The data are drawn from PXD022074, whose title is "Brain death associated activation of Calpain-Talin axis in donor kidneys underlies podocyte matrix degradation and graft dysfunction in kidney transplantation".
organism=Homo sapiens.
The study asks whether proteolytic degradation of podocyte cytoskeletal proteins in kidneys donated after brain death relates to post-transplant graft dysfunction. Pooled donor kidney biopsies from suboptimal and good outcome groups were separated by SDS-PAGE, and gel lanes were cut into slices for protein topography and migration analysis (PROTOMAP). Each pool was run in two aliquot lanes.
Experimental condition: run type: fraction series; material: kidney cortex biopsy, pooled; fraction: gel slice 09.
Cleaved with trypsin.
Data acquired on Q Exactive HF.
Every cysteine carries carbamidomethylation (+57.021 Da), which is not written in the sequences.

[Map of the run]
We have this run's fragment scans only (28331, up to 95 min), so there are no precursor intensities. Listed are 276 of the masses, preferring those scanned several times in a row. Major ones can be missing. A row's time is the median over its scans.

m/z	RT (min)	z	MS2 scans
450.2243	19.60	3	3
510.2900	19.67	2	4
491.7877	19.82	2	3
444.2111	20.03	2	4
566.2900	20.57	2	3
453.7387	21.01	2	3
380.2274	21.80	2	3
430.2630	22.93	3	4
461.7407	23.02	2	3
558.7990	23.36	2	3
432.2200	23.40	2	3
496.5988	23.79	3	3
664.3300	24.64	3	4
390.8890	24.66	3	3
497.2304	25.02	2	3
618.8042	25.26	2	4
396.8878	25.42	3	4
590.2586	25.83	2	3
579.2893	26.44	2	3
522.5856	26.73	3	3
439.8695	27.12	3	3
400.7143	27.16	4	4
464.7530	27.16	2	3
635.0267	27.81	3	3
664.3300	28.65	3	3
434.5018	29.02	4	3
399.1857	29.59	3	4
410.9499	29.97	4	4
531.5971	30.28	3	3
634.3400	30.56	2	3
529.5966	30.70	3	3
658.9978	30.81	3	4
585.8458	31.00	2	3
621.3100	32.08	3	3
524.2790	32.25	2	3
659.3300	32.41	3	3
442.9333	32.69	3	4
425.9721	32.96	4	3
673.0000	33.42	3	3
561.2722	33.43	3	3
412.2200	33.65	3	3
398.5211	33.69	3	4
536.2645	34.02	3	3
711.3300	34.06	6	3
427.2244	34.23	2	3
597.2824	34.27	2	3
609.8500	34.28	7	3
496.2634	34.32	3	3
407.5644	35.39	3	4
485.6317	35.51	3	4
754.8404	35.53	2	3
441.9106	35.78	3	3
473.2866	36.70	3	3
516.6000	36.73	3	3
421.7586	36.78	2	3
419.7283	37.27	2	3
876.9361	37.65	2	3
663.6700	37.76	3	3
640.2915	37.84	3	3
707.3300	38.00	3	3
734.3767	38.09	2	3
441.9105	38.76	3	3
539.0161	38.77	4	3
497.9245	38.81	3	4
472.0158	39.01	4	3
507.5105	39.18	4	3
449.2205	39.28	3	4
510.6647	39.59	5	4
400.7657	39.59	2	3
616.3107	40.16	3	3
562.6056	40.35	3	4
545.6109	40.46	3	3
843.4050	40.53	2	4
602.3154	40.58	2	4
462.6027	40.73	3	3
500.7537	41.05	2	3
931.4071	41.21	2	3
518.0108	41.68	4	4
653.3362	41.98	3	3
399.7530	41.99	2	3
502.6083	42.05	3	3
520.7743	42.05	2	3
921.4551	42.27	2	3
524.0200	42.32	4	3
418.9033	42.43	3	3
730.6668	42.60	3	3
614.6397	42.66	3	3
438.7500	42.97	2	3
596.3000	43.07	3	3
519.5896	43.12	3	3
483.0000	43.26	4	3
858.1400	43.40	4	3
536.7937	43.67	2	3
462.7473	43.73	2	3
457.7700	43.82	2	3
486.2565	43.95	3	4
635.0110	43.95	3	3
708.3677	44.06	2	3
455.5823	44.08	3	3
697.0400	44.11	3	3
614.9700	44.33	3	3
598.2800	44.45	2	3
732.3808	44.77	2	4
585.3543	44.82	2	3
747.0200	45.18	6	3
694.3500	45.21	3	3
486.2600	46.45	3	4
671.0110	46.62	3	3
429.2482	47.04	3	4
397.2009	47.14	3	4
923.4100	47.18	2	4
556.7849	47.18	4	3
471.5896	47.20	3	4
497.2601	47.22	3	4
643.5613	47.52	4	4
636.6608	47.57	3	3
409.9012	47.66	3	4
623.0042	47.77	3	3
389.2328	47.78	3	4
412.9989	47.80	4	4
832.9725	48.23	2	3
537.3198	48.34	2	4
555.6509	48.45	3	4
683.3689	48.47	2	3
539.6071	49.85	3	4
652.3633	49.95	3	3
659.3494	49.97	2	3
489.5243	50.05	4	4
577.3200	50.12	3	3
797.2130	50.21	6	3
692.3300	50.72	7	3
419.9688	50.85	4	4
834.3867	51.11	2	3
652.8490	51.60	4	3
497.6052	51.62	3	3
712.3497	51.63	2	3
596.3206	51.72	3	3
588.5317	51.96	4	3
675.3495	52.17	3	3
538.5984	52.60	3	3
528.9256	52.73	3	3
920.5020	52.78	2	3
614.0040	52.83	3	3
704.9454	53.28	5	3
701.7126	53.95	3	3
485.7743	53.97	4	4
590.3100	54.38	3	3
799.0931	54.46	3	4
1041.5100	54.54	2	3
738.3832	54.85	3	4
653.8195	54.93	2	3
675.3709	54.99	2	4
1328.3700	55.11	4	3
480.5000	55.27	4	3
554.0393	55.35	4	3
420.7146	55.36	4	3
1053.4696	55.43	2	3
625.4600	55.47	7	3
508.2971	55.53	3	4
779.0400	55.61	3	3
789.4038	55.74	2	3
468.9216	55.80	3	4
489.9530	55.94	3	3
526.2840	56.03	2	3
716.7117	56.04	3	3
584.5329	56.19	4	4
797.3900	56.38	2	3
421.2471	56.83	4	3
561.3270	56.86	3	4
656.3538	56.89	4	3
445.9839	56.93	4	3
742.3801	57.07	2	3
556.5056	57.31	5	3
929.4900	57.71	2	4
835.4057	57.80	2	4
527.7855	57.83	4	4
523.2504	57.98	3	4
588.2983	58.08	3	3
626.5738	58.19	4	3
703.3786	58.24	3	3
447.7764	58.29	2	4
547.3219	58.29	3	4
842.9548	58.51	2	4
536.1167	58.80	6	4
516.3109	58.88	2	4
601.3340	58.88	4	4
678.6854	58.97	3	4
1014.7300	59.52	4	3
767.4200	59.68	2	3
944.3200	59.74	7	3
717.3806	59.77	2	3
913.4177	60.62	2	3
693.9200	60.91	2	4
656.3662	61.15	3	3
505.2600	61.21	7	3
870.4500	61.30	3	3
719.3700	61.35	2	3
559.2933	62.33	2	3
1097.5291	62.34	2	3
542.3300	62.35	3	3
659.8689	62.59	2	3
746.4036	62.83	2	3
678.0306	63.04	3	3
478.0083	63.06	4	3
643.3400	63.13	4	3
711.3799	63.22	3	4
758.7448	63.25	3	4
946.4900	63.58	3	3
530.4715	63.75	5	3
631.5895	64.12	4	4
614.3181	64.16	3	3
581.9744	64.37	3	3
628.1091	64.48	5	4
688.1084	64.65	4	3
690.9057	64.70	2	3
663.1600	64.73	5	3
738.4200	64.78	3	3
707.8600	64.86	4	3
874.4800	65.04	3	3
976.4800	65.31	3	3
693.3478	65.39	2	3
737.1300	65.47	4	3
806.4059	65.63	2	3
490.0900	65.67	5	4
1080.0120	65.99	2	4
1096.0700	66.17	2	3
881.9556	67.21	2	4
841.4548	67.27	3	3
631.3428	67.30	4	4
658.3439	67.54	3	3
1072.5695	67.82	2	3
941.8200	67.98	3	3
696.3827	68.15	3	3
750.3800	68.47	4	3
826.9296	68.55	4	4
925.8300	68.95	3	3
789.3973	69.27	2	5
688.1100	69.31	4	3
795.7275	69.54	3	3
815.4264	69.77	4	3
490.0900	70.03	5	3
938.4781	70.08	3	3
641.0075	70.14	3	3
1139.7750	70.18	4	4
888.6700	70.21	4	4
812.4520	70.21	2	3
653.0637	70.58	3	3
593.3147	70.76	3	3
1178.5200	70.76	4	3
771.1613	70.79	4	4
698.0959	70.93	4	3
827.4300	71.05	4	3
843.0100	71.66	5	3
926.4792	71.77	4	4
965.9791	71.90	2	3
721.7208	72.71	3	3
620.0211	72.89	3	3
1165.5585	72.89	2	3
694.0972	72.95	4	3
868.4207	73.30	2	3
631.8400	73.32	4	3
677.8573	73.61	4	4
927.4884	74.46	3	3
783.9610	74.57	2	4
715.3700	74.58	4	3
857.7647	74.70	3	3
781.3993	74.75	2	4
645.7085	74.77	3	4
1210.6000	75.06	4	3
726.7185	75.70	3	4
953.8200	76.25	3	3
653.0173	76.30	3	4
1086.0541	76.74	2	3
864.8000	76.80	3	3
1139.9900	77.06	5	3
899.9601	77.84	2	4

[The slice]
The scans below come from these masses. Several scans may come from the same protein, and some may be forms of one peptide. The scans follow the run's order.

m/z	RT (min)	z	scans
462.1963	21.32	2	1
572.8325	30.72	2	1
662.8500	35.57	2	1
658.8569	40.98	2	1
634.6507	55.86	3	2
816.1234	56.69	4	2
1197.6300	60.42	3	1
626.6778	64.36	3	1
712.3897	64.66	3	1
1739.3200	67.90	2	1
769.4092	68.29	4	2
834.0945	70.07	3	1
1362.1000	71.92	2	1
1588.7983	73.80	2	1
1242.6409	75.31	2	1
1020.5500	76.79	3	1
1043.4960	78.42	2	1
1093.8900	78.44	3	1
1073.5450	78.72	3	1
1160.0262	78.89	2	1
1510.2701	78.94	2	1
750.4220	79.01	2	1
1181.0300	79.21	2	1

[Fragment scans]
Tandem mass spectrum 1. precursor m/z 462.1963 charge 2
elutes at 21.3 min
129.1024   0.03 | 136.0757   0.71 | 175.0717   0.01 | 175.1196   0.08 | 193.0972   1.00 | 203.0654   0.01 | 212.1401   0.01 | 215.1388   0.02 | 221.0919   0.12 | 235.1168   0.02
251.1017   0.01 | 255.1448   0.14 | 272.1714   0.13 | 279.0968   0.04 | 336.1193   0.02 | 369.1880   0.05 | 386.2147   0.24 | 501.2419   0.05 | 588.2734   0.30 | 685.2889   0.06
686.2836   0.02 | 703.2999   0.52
Candidates:
  GYDSDNPR (prob. 99%)
Fragment assignments: 136.0757 Imm-Y, 175.0717 int(DS-28), 175.1196 y1, 193.0972 a2, 203.0654 int(DS), 221.0919 b2, 251.1017 int(YD-28), 255.1448 y2-17, 272.1714 y2, 279.0968 int(YD), 336.1193 b3, 369.1880 y3-17, 386.2147 y3, 501.2419 y4, 588.2734 y5, 685.2889 y6-18, 703.2999 y6

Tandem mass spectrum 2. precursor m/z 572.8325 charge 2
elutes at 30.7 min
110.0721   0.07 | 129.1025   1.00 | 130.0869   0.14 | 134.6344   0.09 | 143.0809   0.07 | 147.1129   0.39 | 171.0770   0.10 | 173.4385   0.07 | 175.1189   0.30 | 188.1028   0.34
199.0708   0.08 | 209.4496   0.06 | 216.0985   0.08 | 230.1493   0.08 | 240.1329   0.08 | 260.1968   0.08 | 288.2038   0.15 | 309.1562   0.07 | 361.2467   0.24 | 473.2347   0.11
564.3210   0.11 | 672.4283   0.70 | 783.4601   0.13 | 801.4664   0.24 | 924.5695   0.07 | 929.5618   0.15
Candidates:
  NTKEPTLTLK (prob. 99%)
Fragment assignments: 129.1025 y1-18, 130.0869 y1-17, 147.1129 y1, 188.1028 a2, 199.0708 b2-17, 216.0985 b2, 230.1493 int(TK), 260.1968 y2, 361.2467 y3, 473.2347 b4, 564.3210 parent-17^2, 672.4283 y6, 783.4601 y7-18, 801.4664 y7, 929.5618 y8

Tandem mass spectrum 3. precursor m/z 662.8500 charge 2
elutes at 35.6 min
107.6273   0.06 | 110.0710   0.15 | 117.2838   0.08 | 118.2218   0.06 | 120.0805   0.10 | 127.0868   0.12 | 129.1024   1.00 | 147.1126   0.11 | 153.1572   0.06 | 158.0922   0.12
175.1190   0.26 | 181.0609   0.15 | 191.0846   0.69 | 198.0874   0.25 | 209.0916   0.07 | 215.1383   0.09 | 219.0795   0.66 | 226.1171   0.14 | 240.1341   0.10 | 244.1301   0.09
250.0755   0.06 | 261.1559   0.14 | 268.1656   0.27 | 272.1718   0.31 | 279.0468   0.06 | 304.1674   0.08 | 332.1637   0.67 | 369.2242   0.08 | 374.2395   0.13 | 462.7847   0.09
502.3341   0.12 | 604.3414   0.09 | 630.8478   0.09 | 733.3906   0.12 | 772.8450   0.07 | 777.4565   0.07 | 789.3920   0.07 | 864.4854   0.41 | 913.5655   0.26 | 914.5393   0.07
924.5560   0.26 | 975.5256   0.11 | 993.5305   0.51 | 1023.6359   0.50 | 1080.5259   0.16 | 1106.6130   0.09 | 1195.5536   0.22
Candidates:
  M[Oxidation]AIESAGFKLNK (prob. 99%)
Fragment assignments: 120.0805 Imm-F, 129.1024 y1-18, 147.1126 y1, 191.0846 a2, 219.0795 b2, 244.1301 y2-17, 261.1559 y2, 268.1656 b3-64, 304.1674 a3, 332.1637 b3, 374.2395 y3, 502.3341 y4, 630.8478 parent-64^2, 777.4565 y7, 864.4854 y8, 975.5256 y9-18, 993.5305 y9, 1106.6130 y10

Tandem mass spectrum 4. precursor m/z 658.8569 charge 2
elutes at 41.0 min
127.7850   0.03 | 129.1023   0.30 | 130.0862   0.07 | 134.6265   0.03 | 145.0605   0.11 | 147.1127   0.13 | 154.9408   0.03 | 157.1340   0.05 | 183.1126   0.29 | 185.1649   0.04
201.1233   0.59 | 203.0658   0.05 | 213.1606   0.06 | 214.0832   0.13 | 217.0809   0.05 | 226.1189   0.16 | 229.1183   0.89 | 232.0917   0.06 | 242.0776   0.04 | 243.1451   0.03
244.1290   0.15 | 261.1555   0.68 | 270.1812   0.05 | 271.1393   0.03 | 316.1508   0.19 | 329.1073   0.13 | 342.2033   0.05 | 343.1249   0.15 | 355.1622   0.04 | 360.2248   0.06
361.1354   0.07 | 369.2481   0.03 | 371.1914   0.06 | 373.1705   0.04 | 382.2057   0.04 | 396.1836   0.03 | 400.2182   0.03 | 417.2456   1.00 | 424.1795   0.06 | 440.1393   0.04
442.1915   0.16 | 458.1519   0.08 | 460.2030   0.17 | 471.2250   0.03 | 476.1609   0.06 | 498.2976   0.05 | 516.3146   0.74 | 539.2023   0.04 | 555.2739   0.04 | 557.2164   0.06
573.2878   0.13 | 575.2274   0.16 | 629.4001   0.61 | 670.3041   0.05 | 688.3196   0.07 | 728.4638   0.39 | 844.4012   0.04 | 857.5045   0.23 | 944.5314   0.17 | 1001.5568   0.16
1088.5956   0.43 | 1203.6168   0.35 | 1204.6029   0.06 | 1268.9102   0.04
Candidates:
  IDSGSEVIVGVNK (prob. 99%)
Fragment assignments: 129.1023 y1-18, 130.0862 y1-17, 145.0605 int(SG), 147.1127 y1, 185.1649 int(VI-28), 201.1233 a2, 203.0658 int(DS), 213.1606 int(VI), 214.0832 int(SGS-18), 217.0809 int(SE), 229.1183 b2, 232.0917 int(SGS), 243.1451 y2-18, 244.1290 y2-17, 261.1555 y2, 270.1812 int(IVG), 271.1393 int(GVN), 316.1508 b3, 342.2033 int(EVI), 355.1622 b4-18, 360.2248 y3, 361.1354 int(SGSE), 369.2481 int(VIVG), 373.1705 b4, 400.2182 y4-17, 417.2456 y4, 442.1915 b5-18, 460.2030 b5, 516.3146 y5, 629.4001 y6, 670.3041 b7-18, 688.3196 b7, 728.4638 y7, 857.5045 y8, 944.5314 y9, 1001.5568 y10, 1088.5956 y11, 1203.6168 y12

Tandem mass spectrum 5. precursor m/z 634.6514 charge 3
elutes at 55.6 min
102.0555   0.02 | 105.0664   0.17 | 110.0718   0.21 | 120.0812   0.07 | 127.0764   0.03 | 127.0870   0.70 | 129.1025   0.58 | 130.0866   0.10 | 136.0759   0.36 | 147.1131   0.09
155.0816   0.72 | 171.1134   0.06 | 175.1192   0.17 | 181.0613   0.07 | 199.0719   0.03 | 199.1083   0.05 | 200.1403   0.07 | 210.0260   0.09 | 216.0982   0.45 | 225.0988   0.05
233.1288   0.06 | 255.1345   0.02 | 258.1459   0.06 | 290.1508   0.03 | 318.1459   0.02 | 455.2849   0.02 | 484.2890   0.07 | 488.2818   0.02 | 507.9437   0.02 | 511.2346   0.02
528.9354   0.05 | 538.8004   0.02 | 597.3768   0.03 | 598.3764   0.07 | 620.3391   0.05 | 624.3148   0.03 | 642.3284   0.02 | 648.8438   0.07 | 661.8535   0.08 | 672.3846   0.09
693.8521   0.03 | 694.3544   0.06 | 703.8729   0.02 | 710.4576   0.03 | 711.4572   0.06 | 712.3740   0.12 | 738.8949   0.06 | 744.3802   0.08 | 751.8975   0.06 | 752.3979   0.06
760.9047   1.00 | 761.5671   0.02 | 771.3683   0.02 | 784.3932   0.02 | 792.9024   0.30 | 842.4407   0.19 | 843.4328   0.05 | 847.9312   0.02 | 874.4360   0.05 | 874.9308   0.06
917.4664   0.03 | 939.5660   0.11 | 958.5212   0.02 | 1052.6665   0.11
Candidates:
  GPYPTM[Oxidation]YTFRPWTIR (prob. 99%)
Fragment assignments: 120.0812 Imm-F, 127.0870 a2, 136.0759 Imm-Y, 155.0816 b2, 175.1192 y1, 290.1508 a3, 318.1459 b3, 488.2818 y7^2, 528.9354 y12^3, 538.8004 y8^2, 620.3391 y9^2, 661.8535 y10-64^2, 672.3846 y5, 693.8521 y10^2, 712.3740 y11-64^2, 744.3802 y11^2, 760.9047 y12-64^2, 784.3932 y12-17^2, 792.9024 y12^2, 842.4407 y13-64^2, 874.4360 y13^2, 874.9308 y13^2+i, 958.5212 y7-17

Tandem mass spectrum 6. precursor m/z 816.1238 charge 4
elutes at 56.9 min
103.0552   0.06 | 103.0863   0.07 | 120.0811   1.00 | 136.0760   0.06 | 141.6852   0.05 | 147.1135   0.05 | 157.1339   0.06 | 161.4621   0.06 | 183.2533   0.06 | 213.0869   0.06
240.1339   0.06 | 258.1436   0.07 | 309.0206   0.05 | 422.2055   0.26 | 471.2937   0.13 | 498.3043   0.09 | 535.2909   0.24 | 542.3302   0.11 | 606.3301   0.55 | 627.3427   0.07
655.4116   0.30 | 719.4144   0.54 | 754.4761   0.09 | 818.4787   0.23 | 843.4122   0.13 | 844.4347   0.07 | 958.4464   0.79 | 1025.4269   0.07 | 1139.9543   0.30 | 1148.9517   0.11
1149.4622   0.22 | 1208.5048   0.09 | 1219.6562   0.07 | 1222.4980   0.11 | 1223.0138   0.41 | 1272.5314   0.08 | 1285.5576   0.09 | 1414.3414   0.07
Candidates:
  IRLDETDDPDDYGDRESGCSFVLALM[Oxidation]QK (prob. 90%)
Fragment assignments: 120.0811 Imm-F, 136.0760 Imm-Y, 147.1135 y1, 213.0869 int(DP), 258.1436 y2-17, 422.2055 y3, 471.2937 y4-64, 498.3043 b4, 535.2909 y4, 542.3302 y5-64, 606.3301 y5, 627.3427 b5, 655.4116 y6-64, 719.4144 y6, 754.4761 y7-64, 818.4787 y7, 843.4122 b7, 958.4464 b8, 1025.4269 b18^2, 1139.9543 b20-18^2, 1148.9517 b20^2, 1149.4622 b20^2+i, 1222.4980 b21^2, 1285.5576 b11

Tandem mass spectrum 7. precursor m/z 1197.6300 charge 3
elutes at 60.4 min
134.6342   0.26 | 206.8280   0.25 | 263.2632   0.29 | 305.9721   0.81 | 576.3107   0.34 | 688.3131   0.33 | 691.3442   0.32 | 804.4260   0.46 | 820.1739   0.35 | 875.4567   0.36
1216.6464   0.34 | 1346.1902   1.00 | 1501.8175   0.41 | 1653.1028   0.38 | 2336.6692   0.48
Candidates:
  IDSGSEVIVGVN[Deamidated]KYQLEKEDAVEVLAIDNTSVR (prob. 60%)
  IDSGSEVIVGVNKYQ[Deamidated]LEKEDAVEVLAIDNTSVR (prob. 15%)
  IDSGSEVIVGVNKYQLEKEDAVEVLAIDNTSVR at M+1 (prob. 15%)
Fragment assignments (first sequence): 576.3107 y5, 688.3131 b7, 691.3442 y6, 804.4260 y7, 875.4567 y8, 1216.6464 y11, 1346.1902 y24^2, 1501.8175 y27^2

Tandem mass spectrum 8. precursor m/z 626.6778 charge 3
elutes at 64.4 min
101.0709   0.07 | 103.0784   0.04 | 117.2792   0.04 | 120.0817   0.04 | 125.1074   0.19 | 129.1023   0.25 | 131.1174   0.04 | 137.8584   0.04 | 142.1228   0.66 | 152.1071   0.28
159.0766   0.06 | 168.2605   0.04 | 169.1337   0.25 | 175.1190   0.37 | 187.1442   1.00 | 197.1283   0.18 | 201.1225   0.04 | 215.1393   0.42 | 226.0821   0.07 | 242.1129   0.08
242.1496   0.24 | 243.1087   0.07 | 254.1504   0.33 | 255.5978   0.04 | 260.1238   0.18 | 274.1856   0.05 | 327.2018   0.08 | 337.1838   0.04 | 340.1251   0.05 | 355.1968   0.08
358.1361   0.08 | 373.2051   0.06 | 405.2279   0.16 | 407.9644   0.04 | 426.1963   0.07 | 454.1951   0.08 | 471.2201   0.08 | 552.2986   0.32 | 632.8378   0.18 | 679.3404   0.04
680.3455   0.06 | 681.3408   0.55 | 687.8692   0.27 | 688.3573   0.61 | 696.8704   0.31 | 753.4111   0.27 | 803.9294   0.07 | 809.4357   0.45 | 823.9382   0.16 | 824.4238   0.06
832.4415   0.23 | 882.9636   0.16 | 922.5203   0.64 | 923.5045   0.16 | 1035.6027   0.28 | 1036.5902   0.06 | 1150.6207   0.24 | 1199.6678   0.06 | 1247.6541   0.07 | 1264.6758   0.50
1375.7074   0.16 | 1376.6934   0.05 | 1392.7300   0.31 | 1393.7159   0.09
Candidates:
  LTGTIQNDILKEFMVR (prob. 99%)
Fragment assignments: 101.0709 Imm-Q, 120.0817 Imm-F, 159.0766 int(TG), 175.1190 y1, 187.1442 a2, 197.1283 b2-18, 215.1393 b2, 242.1129 int(TGT-18), 242.1496 int(IQ), 243.1087 int(QN), 254.1504 b3-18, 260.1238 int(TGT), 274.1856 y2, 355.1968 b4-18, 358.1361 int(QND), 373.2051 b4, 405.2279 y3, 471.2201 int(IQND), 552.2986 y4, 632.8378 y10^2, 681.3408 y5, 687.8692 y11-18^2, 688.3573 y11-17^2, 696.8704 y11^2, 753.4111 y12^2, 803.9294 y13^2, 809.4357 y6, 823.9382 y14-17^2, 832.4415 y14^2, 882.9636 y15^2, 922.5203 y7, 1035.6027 y8, 1150.6207 y9, 1247.6541 y10-17, 1264.6758 y10, 1375.7074 y11-17, 1392.7300 y11

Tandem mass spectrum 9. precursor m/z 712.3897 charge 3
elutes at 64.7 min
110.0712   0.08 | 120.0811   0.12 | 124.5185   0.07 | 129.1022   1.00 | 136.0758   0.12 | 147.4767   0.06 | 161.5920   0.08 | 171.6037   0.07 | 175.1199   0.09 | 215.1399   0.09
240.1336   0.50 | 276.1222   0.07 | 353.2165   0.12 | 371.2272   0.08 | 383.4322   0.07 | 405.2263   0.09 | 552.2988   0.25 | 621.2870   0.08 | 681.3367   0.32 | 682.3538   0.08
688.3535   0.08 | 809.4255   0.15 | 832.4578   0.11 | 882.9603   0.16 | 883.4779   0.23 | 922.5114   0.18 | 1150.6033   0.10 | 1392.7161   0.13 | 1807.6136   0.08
Relative to scan 8, the neutral mass is about 257.14 Da heavier. Shared peaks include that scan's y3, y4, y5, y6, y7, y11, y14^2 and y15^2.
Candidates:
  EKLTGTIQNDILKEFMVR (prob. 99%)
Fragment assignments: 120.0811 Imm-F, 175.1199 y1, 215.1399 int(LT), 240.1336 b2-18, 353.2165 b3-18, 371.2272 b3, 405.2263 y3, 552.2988 y4, 681.3367 y5, 688.3535 y11-17^2, 809.4255 y6, 832.4578 y14^2, 882.9603 y15^2, 922.5114 y7, 1392.7161 y11

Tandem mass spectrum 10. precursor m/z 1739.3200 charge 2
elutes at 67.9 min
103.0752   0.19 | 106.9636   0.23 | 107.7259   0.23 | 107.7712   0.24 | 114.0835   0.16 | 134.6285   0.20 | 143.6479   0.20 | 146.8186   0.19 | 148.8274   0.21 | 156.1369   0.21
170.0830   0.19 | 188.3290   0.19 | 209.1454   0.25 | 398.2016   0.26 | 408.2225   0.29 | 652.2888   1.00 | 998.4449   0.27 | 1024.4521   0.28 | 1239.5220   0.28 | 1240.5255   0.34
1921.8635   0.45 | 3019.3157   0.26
Candidates:
  SAGTVELDDQIQANLPDEQ[Deamidated]VLSEEEIDENFK at M+1 (prob. 30%)
  SAGTVELDDQIQANLPDEQVLSEEEIDEN[Deamidated]FK at M+1 (prob. 25%)
  none of these (prob. 45%)
Fragment assignments (first sequence): 398.2016 b5-18, 408.2225 y3, 652.2888 y5, 998.4449 b10-18, 1239.5220 y10, 1240.5255 y10+i, 1921.8635 y16

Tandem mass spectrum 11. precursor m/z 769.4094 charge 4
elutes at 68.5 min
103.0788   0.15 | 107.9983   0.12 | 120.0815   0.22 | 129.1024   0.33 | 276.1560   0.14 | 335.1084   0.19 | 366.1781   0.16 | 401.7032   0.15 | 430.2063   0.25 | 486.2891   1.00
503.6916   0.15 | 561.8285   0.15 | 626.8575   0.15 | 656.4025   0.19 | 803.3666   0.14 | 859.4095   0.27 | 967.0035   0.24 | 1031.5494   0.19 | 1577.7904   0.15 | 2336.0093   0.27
Candidates:
  VRGDVGM[Oxidation]AGVAIDTVEDTKILFDGIPLEK (prob. 90%)
Fragment assignments: 120.0815 Imm-F, 129.1024 y1-18, 276.1560 y2, 366.1781 b7^2, 401.7032 b8^2, 430.2063 b9^2, 486.2891 y4, 656.4025 y6, 859.4095 b9, 967.0035 y17^2

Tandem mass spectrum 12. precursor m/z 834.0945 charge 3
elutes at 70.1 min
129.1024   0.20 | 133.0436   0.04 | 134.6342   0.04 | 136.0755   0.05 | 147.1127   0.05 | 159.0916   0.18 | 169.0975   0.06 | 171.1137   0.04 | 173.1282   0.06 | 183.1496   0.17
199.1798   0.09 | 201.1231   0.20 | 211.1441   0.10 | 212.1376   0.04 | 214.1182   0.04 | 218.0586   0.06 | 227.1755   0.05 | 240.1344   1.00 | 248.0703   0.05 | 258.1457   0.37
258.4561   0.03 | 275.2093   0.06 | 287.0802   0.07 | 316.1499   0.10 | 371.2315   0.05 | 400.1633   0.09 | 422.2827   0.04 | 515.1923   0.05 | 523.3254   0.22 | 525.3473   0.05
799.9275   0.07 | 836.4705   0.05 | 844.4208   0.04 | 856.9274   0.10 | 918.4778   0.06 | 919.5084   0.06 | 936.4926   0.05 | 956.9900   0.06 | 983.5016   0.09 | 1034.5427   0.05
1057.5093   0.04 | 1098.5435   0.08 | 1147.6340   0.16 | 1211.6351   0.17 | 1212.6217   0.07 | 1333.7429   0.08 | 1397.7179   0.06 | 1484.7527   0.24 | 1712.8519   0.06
Candidates:
  GSLLGCSIDISSVLDM[Oxidation]EAITFKK (prob. 99%)
Fragment assignments: 129.1024 y1-18, 133.0436 Imm-C(cam), 147.1127 y1, 171.1137 int(LG), 173.1282 int(SL-28), 199.1798 int(LL-28), 201.1231 int(SL), 218.0586 int(GC), 227.1755 int(LL), 240.1344 b3-18, 248.0703 int(CS), 258.1457 b3, 275.2093 y2, 316.1499 int(SID), 371.2315 b4, 422.2827 y3, 523.3254 y4, 856.9274 y15^2, 956.9900 y17^2, 1098.5435 y9, 1147.6340 y10-64, 1211.6351 y10, 1333.7429 y12-64, 1397.7179 y12, 1484.7527 y13, 1712.8519 y15

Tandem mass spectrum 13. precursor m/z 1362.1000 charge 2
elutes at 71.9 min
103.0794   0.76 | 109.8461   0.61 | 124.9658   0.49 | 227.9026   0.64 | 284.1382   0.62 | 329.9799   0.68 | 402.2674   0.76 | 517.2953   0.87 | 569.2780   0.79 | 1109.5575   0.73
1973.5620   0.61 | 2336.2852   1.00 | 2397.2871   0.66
Candidates:
  VADPWGGSYMM[Oxidation]ECLTNDVYDAALK at M+1 (prob. 35%)
  VADPWGGSYM[Oxidation]MECLTNDVYDAALK at M+1 (prob. 25%)
  none of these (prob. 40%)
Fragment assignments (first sequence): 402.2674 y4, 517.2953 y5, 569.2780 b5, 1109.5575 y10

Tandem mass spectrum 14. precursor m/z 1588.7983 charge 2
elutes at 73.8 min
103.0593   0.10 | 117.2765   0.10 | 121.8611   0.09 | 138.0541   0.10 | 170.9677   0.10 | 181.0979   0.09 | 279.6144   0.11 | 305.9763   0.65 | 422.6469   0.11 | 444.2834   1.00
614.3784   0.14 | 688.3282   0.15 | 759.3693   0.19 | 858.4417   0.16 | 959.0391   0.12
Candidates:
  TAIEAMAAVFGGTQSLHTNSFDEALGLPTVK (prob. 60%)
  none of these (prob. 40%)
Fragment assignments: 444.2834 y4, 614.3784 y6, 688.3282 b7, 759.3693 b8, 858.4417 b9

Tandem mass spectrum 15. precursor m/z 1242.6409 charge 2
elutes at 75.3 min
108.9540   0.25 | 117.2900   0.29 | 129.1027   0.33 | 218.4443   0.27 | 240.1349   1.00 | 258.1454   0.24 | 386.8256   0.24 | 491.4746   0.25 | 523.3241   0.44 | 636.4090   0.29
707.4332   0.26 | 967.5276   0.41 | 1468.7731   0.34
Relative to scan 12, this peptide measures about 15.99 Da lighter. Recurring here: scan 12's b3 and y4. Moved by the same mass: scan 12's y13 to 1468.7731.
Candidates:
  GSLLGCSIDISSVLDMEAITFKK (prob. 90%)
Fragment assignments: 129.1027 y1-18, 240.1349 b3-18, 258.1454 b3, 523.3241 y4, 636.4090 y5, 967.5276 y8, 1468.7731 y13

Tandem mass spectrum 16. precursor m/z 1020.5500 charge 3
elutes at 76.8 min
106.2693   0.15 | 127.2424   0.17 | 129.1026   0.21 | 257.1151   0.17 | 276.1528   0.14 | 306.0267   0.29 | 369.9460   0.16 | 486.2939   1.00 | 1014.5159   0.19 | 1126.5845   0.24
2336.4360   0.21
Candidates:
  VRGDVGMAGVAIDTVEDTKILFDGIPLEK at M+1 (prob. 60%)
  none of these (prob. 40%)
Fragment assignments: 129.1026 y1-18, 276.1528 y2, 486.2939 y4, 1014.5159 b20^2, 1126.5845 b12

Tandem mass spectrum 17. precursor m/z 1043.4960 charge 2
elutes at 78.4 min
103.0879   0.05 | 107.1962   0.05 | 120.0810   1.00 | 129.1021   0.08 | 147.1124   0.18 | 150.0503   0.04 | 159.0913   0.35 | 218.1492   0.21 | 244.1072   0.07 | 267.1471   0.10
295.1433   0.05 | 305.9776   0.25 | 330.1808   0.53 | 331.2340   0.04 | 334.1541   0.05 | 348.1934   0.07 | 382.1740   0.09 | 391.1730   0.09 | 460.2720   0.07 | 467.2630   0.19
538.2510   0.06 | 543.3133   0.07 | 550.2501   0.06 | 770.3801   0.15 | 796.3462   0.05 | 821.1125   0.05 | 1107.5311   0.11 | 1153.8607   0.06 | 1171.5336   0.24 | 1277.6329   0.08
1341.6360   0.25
Candidates:
  LSFFWGIGM[Oxidation]NFYM[Oxidation]EIAK (prob. 90%)
Fragment assignments: 120.0810 Imm-F, 129.1021 y1-18, 147.1124 y1, 159.0913 Imm-W, 218.1492 y2, 244.1072 int(WG), 267.1471 int(FF-28), 295.1433 int(FF), 330.1808 b3-18, 331.2340 y3, 334.1541 int(FW), 348.1934 b3, 382.1740 int(SFF), 391.1730 int(FWG), 460.2720 y4, 543.3133 y5-64, 770.3801 y6

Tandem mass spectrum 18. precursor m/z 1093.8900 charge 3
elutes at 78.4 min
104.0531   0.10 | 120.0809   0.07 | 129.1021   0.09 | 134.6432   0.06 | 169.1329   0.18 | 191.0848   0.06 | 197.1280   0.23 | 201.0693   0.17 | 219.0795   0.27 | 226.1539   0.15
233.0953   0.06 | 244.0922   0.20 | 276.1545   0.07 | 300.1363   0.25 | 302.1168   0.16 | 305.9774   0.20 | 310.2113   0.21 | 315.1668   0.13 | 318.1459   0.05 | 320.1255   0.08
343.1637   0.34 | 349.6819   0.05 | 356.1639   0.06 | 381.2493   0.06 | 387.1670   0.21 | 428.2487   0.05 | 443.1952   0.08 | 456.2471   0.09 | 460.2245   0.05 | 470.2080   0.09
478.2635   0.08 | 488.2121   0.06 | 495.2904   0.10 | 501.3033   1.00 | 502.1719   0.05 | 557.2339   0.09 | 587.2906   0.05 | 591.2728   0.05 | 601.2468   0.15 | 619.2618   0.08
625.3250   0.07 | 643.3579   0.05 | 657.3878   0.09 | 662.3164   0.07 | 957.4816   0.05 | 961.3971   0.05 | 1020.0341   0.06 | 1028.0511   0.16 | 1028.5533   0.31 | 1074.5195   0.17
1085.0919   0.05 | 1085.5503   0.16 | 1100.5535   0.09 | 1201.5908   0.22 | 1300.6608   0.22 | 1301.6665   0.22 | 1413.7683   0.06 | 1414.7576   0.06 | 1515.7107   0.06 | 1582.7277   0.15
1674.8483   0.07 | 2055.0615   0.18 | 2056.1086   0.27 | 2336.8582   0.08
Candidates:
  MSVSMTMN[Deamidated]GAVIPVLANFIVTGEEQGVPKEK at M+2 (prob. 60%)
  MSVSMTMNGAVIPVLAN[Deamidated]FIVTGEEQGVPKEK at M+2 (prob. 25%)
  MSVSMTMNGAVIPVLANFIVTGEEQGVPKEK at M+3 (prob. 5%)
Fragment assignments (first sequence): 104.0531 Imm-M, 120.0809 Imm-F, 129.1021 y1-18, 191.0848 a2, 201.0693 b2-18, 219.0795 b2, 244.0922 int(N[Deamidated]GA), 276.1545 y2, 300.1363 b3-18, 302.1168 int(SMT-18), 310.2113 int(VIP), 318.1459 b3, 320.1255 int(SMT), 381.2493 int(AVIP), 387.1670 b4-18, 495.2904 int(PVLAN), 501.3033 y4, 619.2618 b6-18, 657.3878 y6, 1028.0511 y19^2, 1028.5533 y19^2+i, 1100.5535 y10, 1201.5908 y11, 1300.6608 y12, 1301.6665 y12+i, 1413.7683 y13, 1515.7107 b15-17, 1674.8483 y15, 2055.0615 y19

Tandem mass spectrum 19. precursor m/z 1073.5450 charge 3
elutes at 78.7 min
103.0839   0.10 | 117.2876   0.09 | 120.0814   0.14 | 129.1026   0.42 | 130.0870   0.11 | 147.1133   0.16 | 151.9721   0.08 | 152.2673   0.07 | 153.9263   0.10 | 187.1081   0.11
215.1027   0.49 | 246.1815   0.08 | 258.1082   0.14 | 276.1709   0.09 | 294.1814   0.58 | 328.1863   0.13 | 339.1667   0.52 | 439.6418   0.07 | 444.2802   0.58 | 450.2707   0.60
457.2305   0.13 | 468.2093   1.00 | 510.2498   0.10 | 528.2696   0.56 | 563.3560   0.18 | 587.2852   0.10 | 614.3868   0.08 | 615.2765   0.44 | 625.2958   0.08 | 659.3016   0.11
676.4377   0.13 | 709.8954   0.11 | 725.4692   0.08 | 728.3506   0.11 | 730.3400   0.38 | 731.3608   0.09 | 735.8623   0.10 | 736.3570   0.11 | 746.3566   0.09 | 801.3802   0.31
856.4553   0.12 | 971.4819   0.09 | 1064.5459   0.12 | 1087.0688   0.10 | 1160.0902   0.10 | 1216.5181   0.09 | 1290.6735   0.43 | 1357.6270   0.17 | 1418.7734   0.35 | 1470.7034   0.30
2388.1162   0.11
Candidates:
  [Acetyl]-TAIEAMAAVFGGTQSLHTNSFDEALGLPTVK (prob. 40%)
  none of these (prob. 60%)
Fragment assignments: 120.0814 Imm-F, 129.1026 y1-18, 130.0870 y1-17, 147.1133 y1, 187.1081 a2, 215.1027 b2, 246.1815 y2, 328.1863 b3, 444.2802 y4, 457.2305 b4, 510.2498 b5-18, 528.2696 b5, 614.3868 y6, 659.3016 b6, 730.3400 b7, 801.3802 b8, 1160.0902 y22^2

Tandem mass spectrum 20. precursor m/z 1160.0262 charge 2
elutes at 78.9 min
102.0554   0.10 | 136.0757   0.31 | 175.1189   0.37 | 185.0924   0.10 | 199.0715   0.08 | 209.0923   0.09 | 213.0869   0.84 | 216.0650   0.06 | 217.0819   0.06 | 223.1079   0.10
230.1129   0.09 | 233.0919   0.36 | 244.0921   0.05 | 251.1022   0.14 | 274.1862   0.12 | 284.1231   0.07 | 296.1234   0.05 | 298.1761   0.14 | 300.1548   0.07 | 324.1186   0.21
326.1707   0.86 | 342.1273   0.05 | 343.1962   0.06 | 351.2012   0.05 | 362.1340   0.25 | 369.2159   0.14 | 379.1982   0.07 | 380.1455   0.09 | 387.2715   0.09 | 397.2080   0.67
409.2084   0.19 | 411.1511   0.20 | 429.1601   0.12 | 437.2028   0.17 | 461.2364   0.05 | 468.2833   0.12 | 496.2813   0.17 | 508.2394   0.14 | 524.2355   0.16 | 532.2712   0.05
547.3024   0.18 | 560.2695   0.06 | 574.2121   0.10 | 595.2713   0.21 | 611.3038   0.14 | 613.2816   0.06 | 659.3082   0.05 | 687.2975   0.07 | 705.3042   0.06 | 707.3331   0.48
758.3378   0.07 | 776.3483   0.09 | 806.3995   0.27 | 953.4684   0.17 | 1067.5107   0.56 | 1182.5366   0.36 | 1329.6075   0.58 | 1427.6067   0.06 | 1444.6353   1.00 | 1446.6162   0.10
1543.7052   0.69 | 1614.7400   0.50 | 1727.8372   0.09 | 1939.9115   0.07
Candidates:
  YSEPDLAVDFDNFVCCLVR (prob. 99%)
Fragment assignments: 102.0554 Imm-E, 136.0757 Imm-Y, 175.1189 y1, 185.0924 int(PD-28), 199.0715 int(SE-18), 213.0869 int(PD), 217.0819 int(SE), 223.1079 a2, 233.0919 b2-18, 251.1022 b2, 274.1862 y2, 300.1548 int(DLA), 324.1186 int(EPD-18), 326.1707 int(PDL), 342.1273 int(EPD), 362.1340 b3-18, 380.1455 b3, 387.2715 y3, 397.2080 int(PDLA), 429.1601 int(SEPD), 547.3024 y4, 574.2121 b5-18, 611.3038 int(PDLAVD), 687.2975 b6-18, 705.3042 b6, 707.3331 y5, 758.3378 b7-18, 776.3483 b7, 806.3995 y6, 953.4684 y7, 1067.5107 y8, 1182.5366 y9, 1329.6075 y10, 1427.6067 y11-17, 1444.6353 y11, 1543.7052 y12, 1614.7400 y13, 1727.8372 y14, 1939.9115 y16

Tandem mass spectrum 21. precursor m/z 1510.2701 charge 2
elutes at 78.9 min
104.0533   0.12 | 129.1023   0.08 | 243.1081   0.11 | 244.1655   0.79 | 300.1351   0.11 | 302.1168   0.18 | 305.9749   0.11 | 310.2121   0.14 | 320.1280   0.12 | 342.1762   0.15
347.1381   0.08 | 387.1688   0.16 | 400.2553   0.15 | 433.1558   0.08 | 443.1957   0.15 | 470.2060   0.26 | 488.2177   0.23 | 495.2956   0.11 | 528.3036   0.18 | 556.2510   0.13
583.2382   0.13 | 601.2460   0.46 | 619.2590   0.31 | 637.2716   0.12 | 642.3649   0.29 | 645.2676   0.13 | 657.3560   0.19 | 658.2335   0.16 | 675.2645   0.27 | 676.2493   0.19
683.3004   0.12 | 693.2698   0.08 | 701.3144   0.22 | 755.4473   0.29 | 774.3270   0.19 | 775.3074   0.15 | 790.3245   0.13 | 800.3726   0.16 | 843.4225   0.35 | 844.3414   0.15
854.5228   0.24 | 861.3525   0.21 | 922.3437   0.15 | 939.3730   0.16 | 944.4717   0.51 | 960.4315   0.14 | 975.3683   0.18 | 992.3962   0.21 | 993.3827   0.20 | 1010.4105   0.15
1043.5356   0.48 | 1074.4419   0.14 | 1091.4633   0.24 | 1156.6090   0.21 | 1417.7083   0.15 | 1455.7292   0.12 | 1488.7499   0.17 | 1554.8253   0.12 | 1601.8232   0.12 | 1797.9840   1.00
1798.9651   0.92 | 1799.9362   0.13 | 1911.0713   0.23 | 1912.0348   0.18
Candidates:
  MSVSMTMNGAVIPVLANFIVTGEEQGVPK (prob. 99%)
Fragment assignments: 104.0533 Imm-M, 129.1023 y1-18, 243.1081 int(NGA), 244.1655 y2, 300.1351 b3-18, 302.1168 int(SMT-18), 310.2121 int(VIP), 320.1280 int(SMT), 342.1762 int(NGAV), 347.1381 int(TMN), 387.1688 b4-18, 400.2553 y4, 495.2956 int(PVLAN), 528.3036 y5, 619.2590 b6-18, 637.2716 b6, 642.3649 int(PVLANF), 657.3560 y6, 843.4225 y8, 922.3437 b9-17, 939.3730 b9, 944.4717 y9, 992.3962 b10-18, 993.3827 b10-17, 1010.4105 b10, 1043.5356 y10, 1091.4633 b11-18, 1156.6090 y11, 1417.7083 y13, 1488.7499 y14, 1601.8232 y15, 1797.9840 y17, 1911.0713 y18

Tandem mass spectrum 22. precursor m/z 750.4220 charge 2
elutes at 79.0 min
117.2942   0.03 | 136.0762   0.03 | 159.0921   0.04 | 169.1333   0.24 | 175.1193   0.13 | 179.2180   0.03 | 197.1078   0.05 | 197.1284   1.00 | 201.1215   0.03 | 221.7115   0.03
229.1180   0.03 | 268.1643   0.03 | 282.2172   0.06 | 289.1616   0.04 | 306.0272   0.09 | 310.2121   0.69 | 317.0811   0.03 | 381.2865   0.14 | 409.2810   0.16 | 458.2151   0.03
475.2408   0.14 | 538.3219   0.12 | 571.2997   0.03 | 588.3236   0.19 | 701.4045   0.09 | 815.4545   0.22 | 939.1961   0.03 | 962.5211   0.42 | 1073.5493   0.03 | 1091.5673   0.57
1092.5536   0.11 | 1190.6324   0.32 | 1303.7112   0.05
Candidates:
  [Delta:H(2)C(2)]-LGLVEFNILWNR (prob. 90%)
Fragment assignments: 159.0921 Imm-W, 169.1333 a2, 175.1193 y1, 197.1284 b2, 201.1215 int(VE-28), 229.1180 int(VE), 282.2172 a3, 289.1616 y2, 310.2121 b3, 381.2865 a4, 409.2810 b4, 458.2151 y3-17, 475.2408 y3, 538.3219 b5, 571.2997 y4-17, 588.3236 y4, 701.4045 y5, 815.4545 y6, 962.5211 y7, 1073.5493 y8-18, 1091.5673 y8, 1190.6324 y9, 1303.7112 y10

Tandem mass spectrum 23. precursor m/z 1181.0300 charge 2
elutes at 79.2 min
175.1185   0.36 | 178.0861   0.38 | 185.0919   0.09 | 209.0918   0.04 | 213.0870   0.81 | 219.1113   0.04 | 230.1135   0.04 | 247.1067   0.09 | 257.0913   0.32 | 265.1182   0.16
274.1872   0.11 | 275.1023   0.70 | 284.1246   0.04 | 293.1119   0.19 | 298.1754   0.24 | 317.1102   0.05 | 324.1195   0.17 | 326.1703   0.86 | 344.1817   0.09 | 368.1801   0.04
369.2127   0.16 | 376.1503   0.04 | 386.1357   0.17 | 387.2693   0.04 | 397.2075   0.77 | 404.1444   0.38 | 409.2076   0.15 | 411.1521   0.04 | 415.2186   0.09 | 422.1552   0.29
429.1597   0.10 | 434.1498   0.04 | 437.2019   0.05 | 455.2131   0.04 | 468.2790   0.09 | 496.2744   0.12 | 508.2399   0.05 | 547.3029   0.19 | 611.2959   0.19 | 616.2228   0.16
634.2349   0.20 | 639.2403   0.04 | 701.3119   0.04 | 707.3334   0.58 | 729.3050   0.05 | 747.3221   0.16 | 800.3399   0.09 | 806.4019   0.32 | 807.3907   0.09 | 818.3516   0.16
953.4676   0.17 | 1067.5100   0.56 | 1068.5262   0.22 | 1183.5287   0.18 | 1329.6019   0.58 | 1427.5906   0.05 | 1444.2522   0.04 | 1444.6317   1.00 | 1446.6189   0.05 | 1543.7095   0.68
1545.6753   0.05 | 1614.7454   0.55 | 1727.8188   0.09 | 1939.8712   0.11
Compared with scan 20, this peptide measures about 42.01 Da heavier. Recurring here: that scan's y7, y8, y10, y11, y12, y13, y14 and y16. Moved by the same mass: that scan's b2 to 293.1119, b3 to 422.1552, b6 to 747.3221, b7 to 818.3516.
Candidates:
  [Acetyl]-YSEPDLAVDFDNFVCCLVR (prob. 80%)
  none of these (prob. 20%)
Fragment assignments: 175.1185 y1, 178.0861 a1, 185.0919 int(PD-28), 213.0870 int(PD), 265.1182 a2, 274.1872 y2, 275.1023 b2-18, 293.1119 b2, 326.1703 int(PDL), 387.2693 y3, 397.2075 int(PDLA), 404.1444 b3-18, 422.1552 b3, 429.1597 int(SEPD), 434.1498 int(CCL), 455.2131 int(EPDL), 496.2744 int(PDLAV), 547.3029 y4, 616.2228 b5-18, 634.2349 b5, 707.3334 y5, 729.3050 b6-18, 747.3221 b6, 800.3399 b7-18, 806.4019 y6, 818.3516 b7, 953.4676 y7, 1067.5100 y8, 1329.6019 y10, 1427.5906 y11-17, 1444.6317 y11, 1543.7095 y12, 1614.7454 y13, 1727.8188 y14, 1939.8712 y16

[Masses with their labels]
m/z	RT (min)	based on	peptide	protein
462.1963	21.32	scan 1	GYDSDNPR	MMUT
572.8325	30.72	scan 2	NTKEPTLTLK	STRBP
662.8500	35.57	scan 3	M[Oxidation]AIESAGFKLNK	CAPN1
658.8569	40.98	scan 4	IDSGSEVIVGVNK	MMUT
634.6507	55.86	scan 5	GPYPTM[Oxidation]YTFRPWTIR	MMUT
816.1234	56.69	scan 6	IRLDETDDPDDYGDRESGCSFVLALM[Oxidation]QK	CAPN1
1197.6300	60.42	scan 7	IDSGSEVIVGVN[Deamidated]KYQLEKEDAVEVLAIDNTSVR (uncertain)	MMUT
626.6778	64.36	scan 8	LTGTIQNDILKEFMVR	MMUT
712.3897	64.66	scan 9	EKLTGTIQNDILKEFMVR	MMUT
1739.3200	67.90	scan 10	SAGTVELDDQIQANLPDEQ[Deamidated]VLSEEEIDENFK at M+1 (only a guess)	CAPN1, if the peptide is right
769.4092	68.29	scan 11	VRGDVGM[Oxidation]AGVAIDTVEDTKILFDGIPLEK	MMUT
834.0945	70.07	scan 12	GSLLGCSIDISSVLDM[Oxidation]EAITFKK	CAPN1
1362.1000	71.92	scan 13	VADPWGGSYMM[Oxidation]ECLTNDVYDAALK at M+1 (only a guess)	MMUT, if the peptide is right
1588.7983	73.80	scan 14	TAIEAMAAVFGGTQSLHTNSFDEALGLPTVK (uncertain)	MMUT, if the peptide is right
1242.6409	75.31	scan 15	GSLLGCSIDISSVLDMEAITFKK	CAPN1
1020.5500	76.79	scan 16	VRGDVGMAGVAIDTVEDTKILFDGIPLEK at M+1 (uncertain)	MMUT, if the peptide is right
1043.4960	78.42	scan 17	LSFFWGIGM[Oxidation]NFYM[Oxidation]EIAK	MMUT
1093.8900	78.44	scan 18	MSVSMTMN[Deamidated]GAVIPVLANFIVTGEEQGVPKEK at M+2 (uncertain)	MMUT
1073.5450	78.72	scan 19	[Acetyl]-TAIEAMAAVFGGTQSLHTNSFDEALGLPTVK (only a guess)	MMUT, if the peptide is right
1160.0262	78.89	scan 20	YSEPDLAVDFDNFVCCLVR	CAPN1
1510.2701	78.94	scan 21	MSVSMTMNGAVIPVLANFIVTGEEQGVPK	MMUT
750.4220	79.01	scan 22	[Delta:H(2)C(2)]-LGLVEFNILWNR	CAPN1
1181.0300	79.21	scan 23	[Acetyl]-YSEPDLAVDFDNFVCCLVR (uncertain)	CAPN1, if the peptide is right

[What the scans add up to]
- Scans 1, 4, 5, 7, 8, 9, 11, 17, 18 and 21: 10 peptides of Methylmalonyl-CoA mutase, mitochondrial (MMUT, P22033). These scans cover residues 94-108, 145-228, 305-321 and 479-511 of its 750 residues. Scans 13, 14, 16 and 19 may belong here too.
- Scans 3, 6, 12, 15, 20 and 22: 5 peptides of Calpain-1 catalytic subunit (CAPN1, P07384). These scans cover residues 245-267, 399-426, 605-616, 642-653 and 663-681 of its 714 residues. Scans 10 and 23 may belong here too.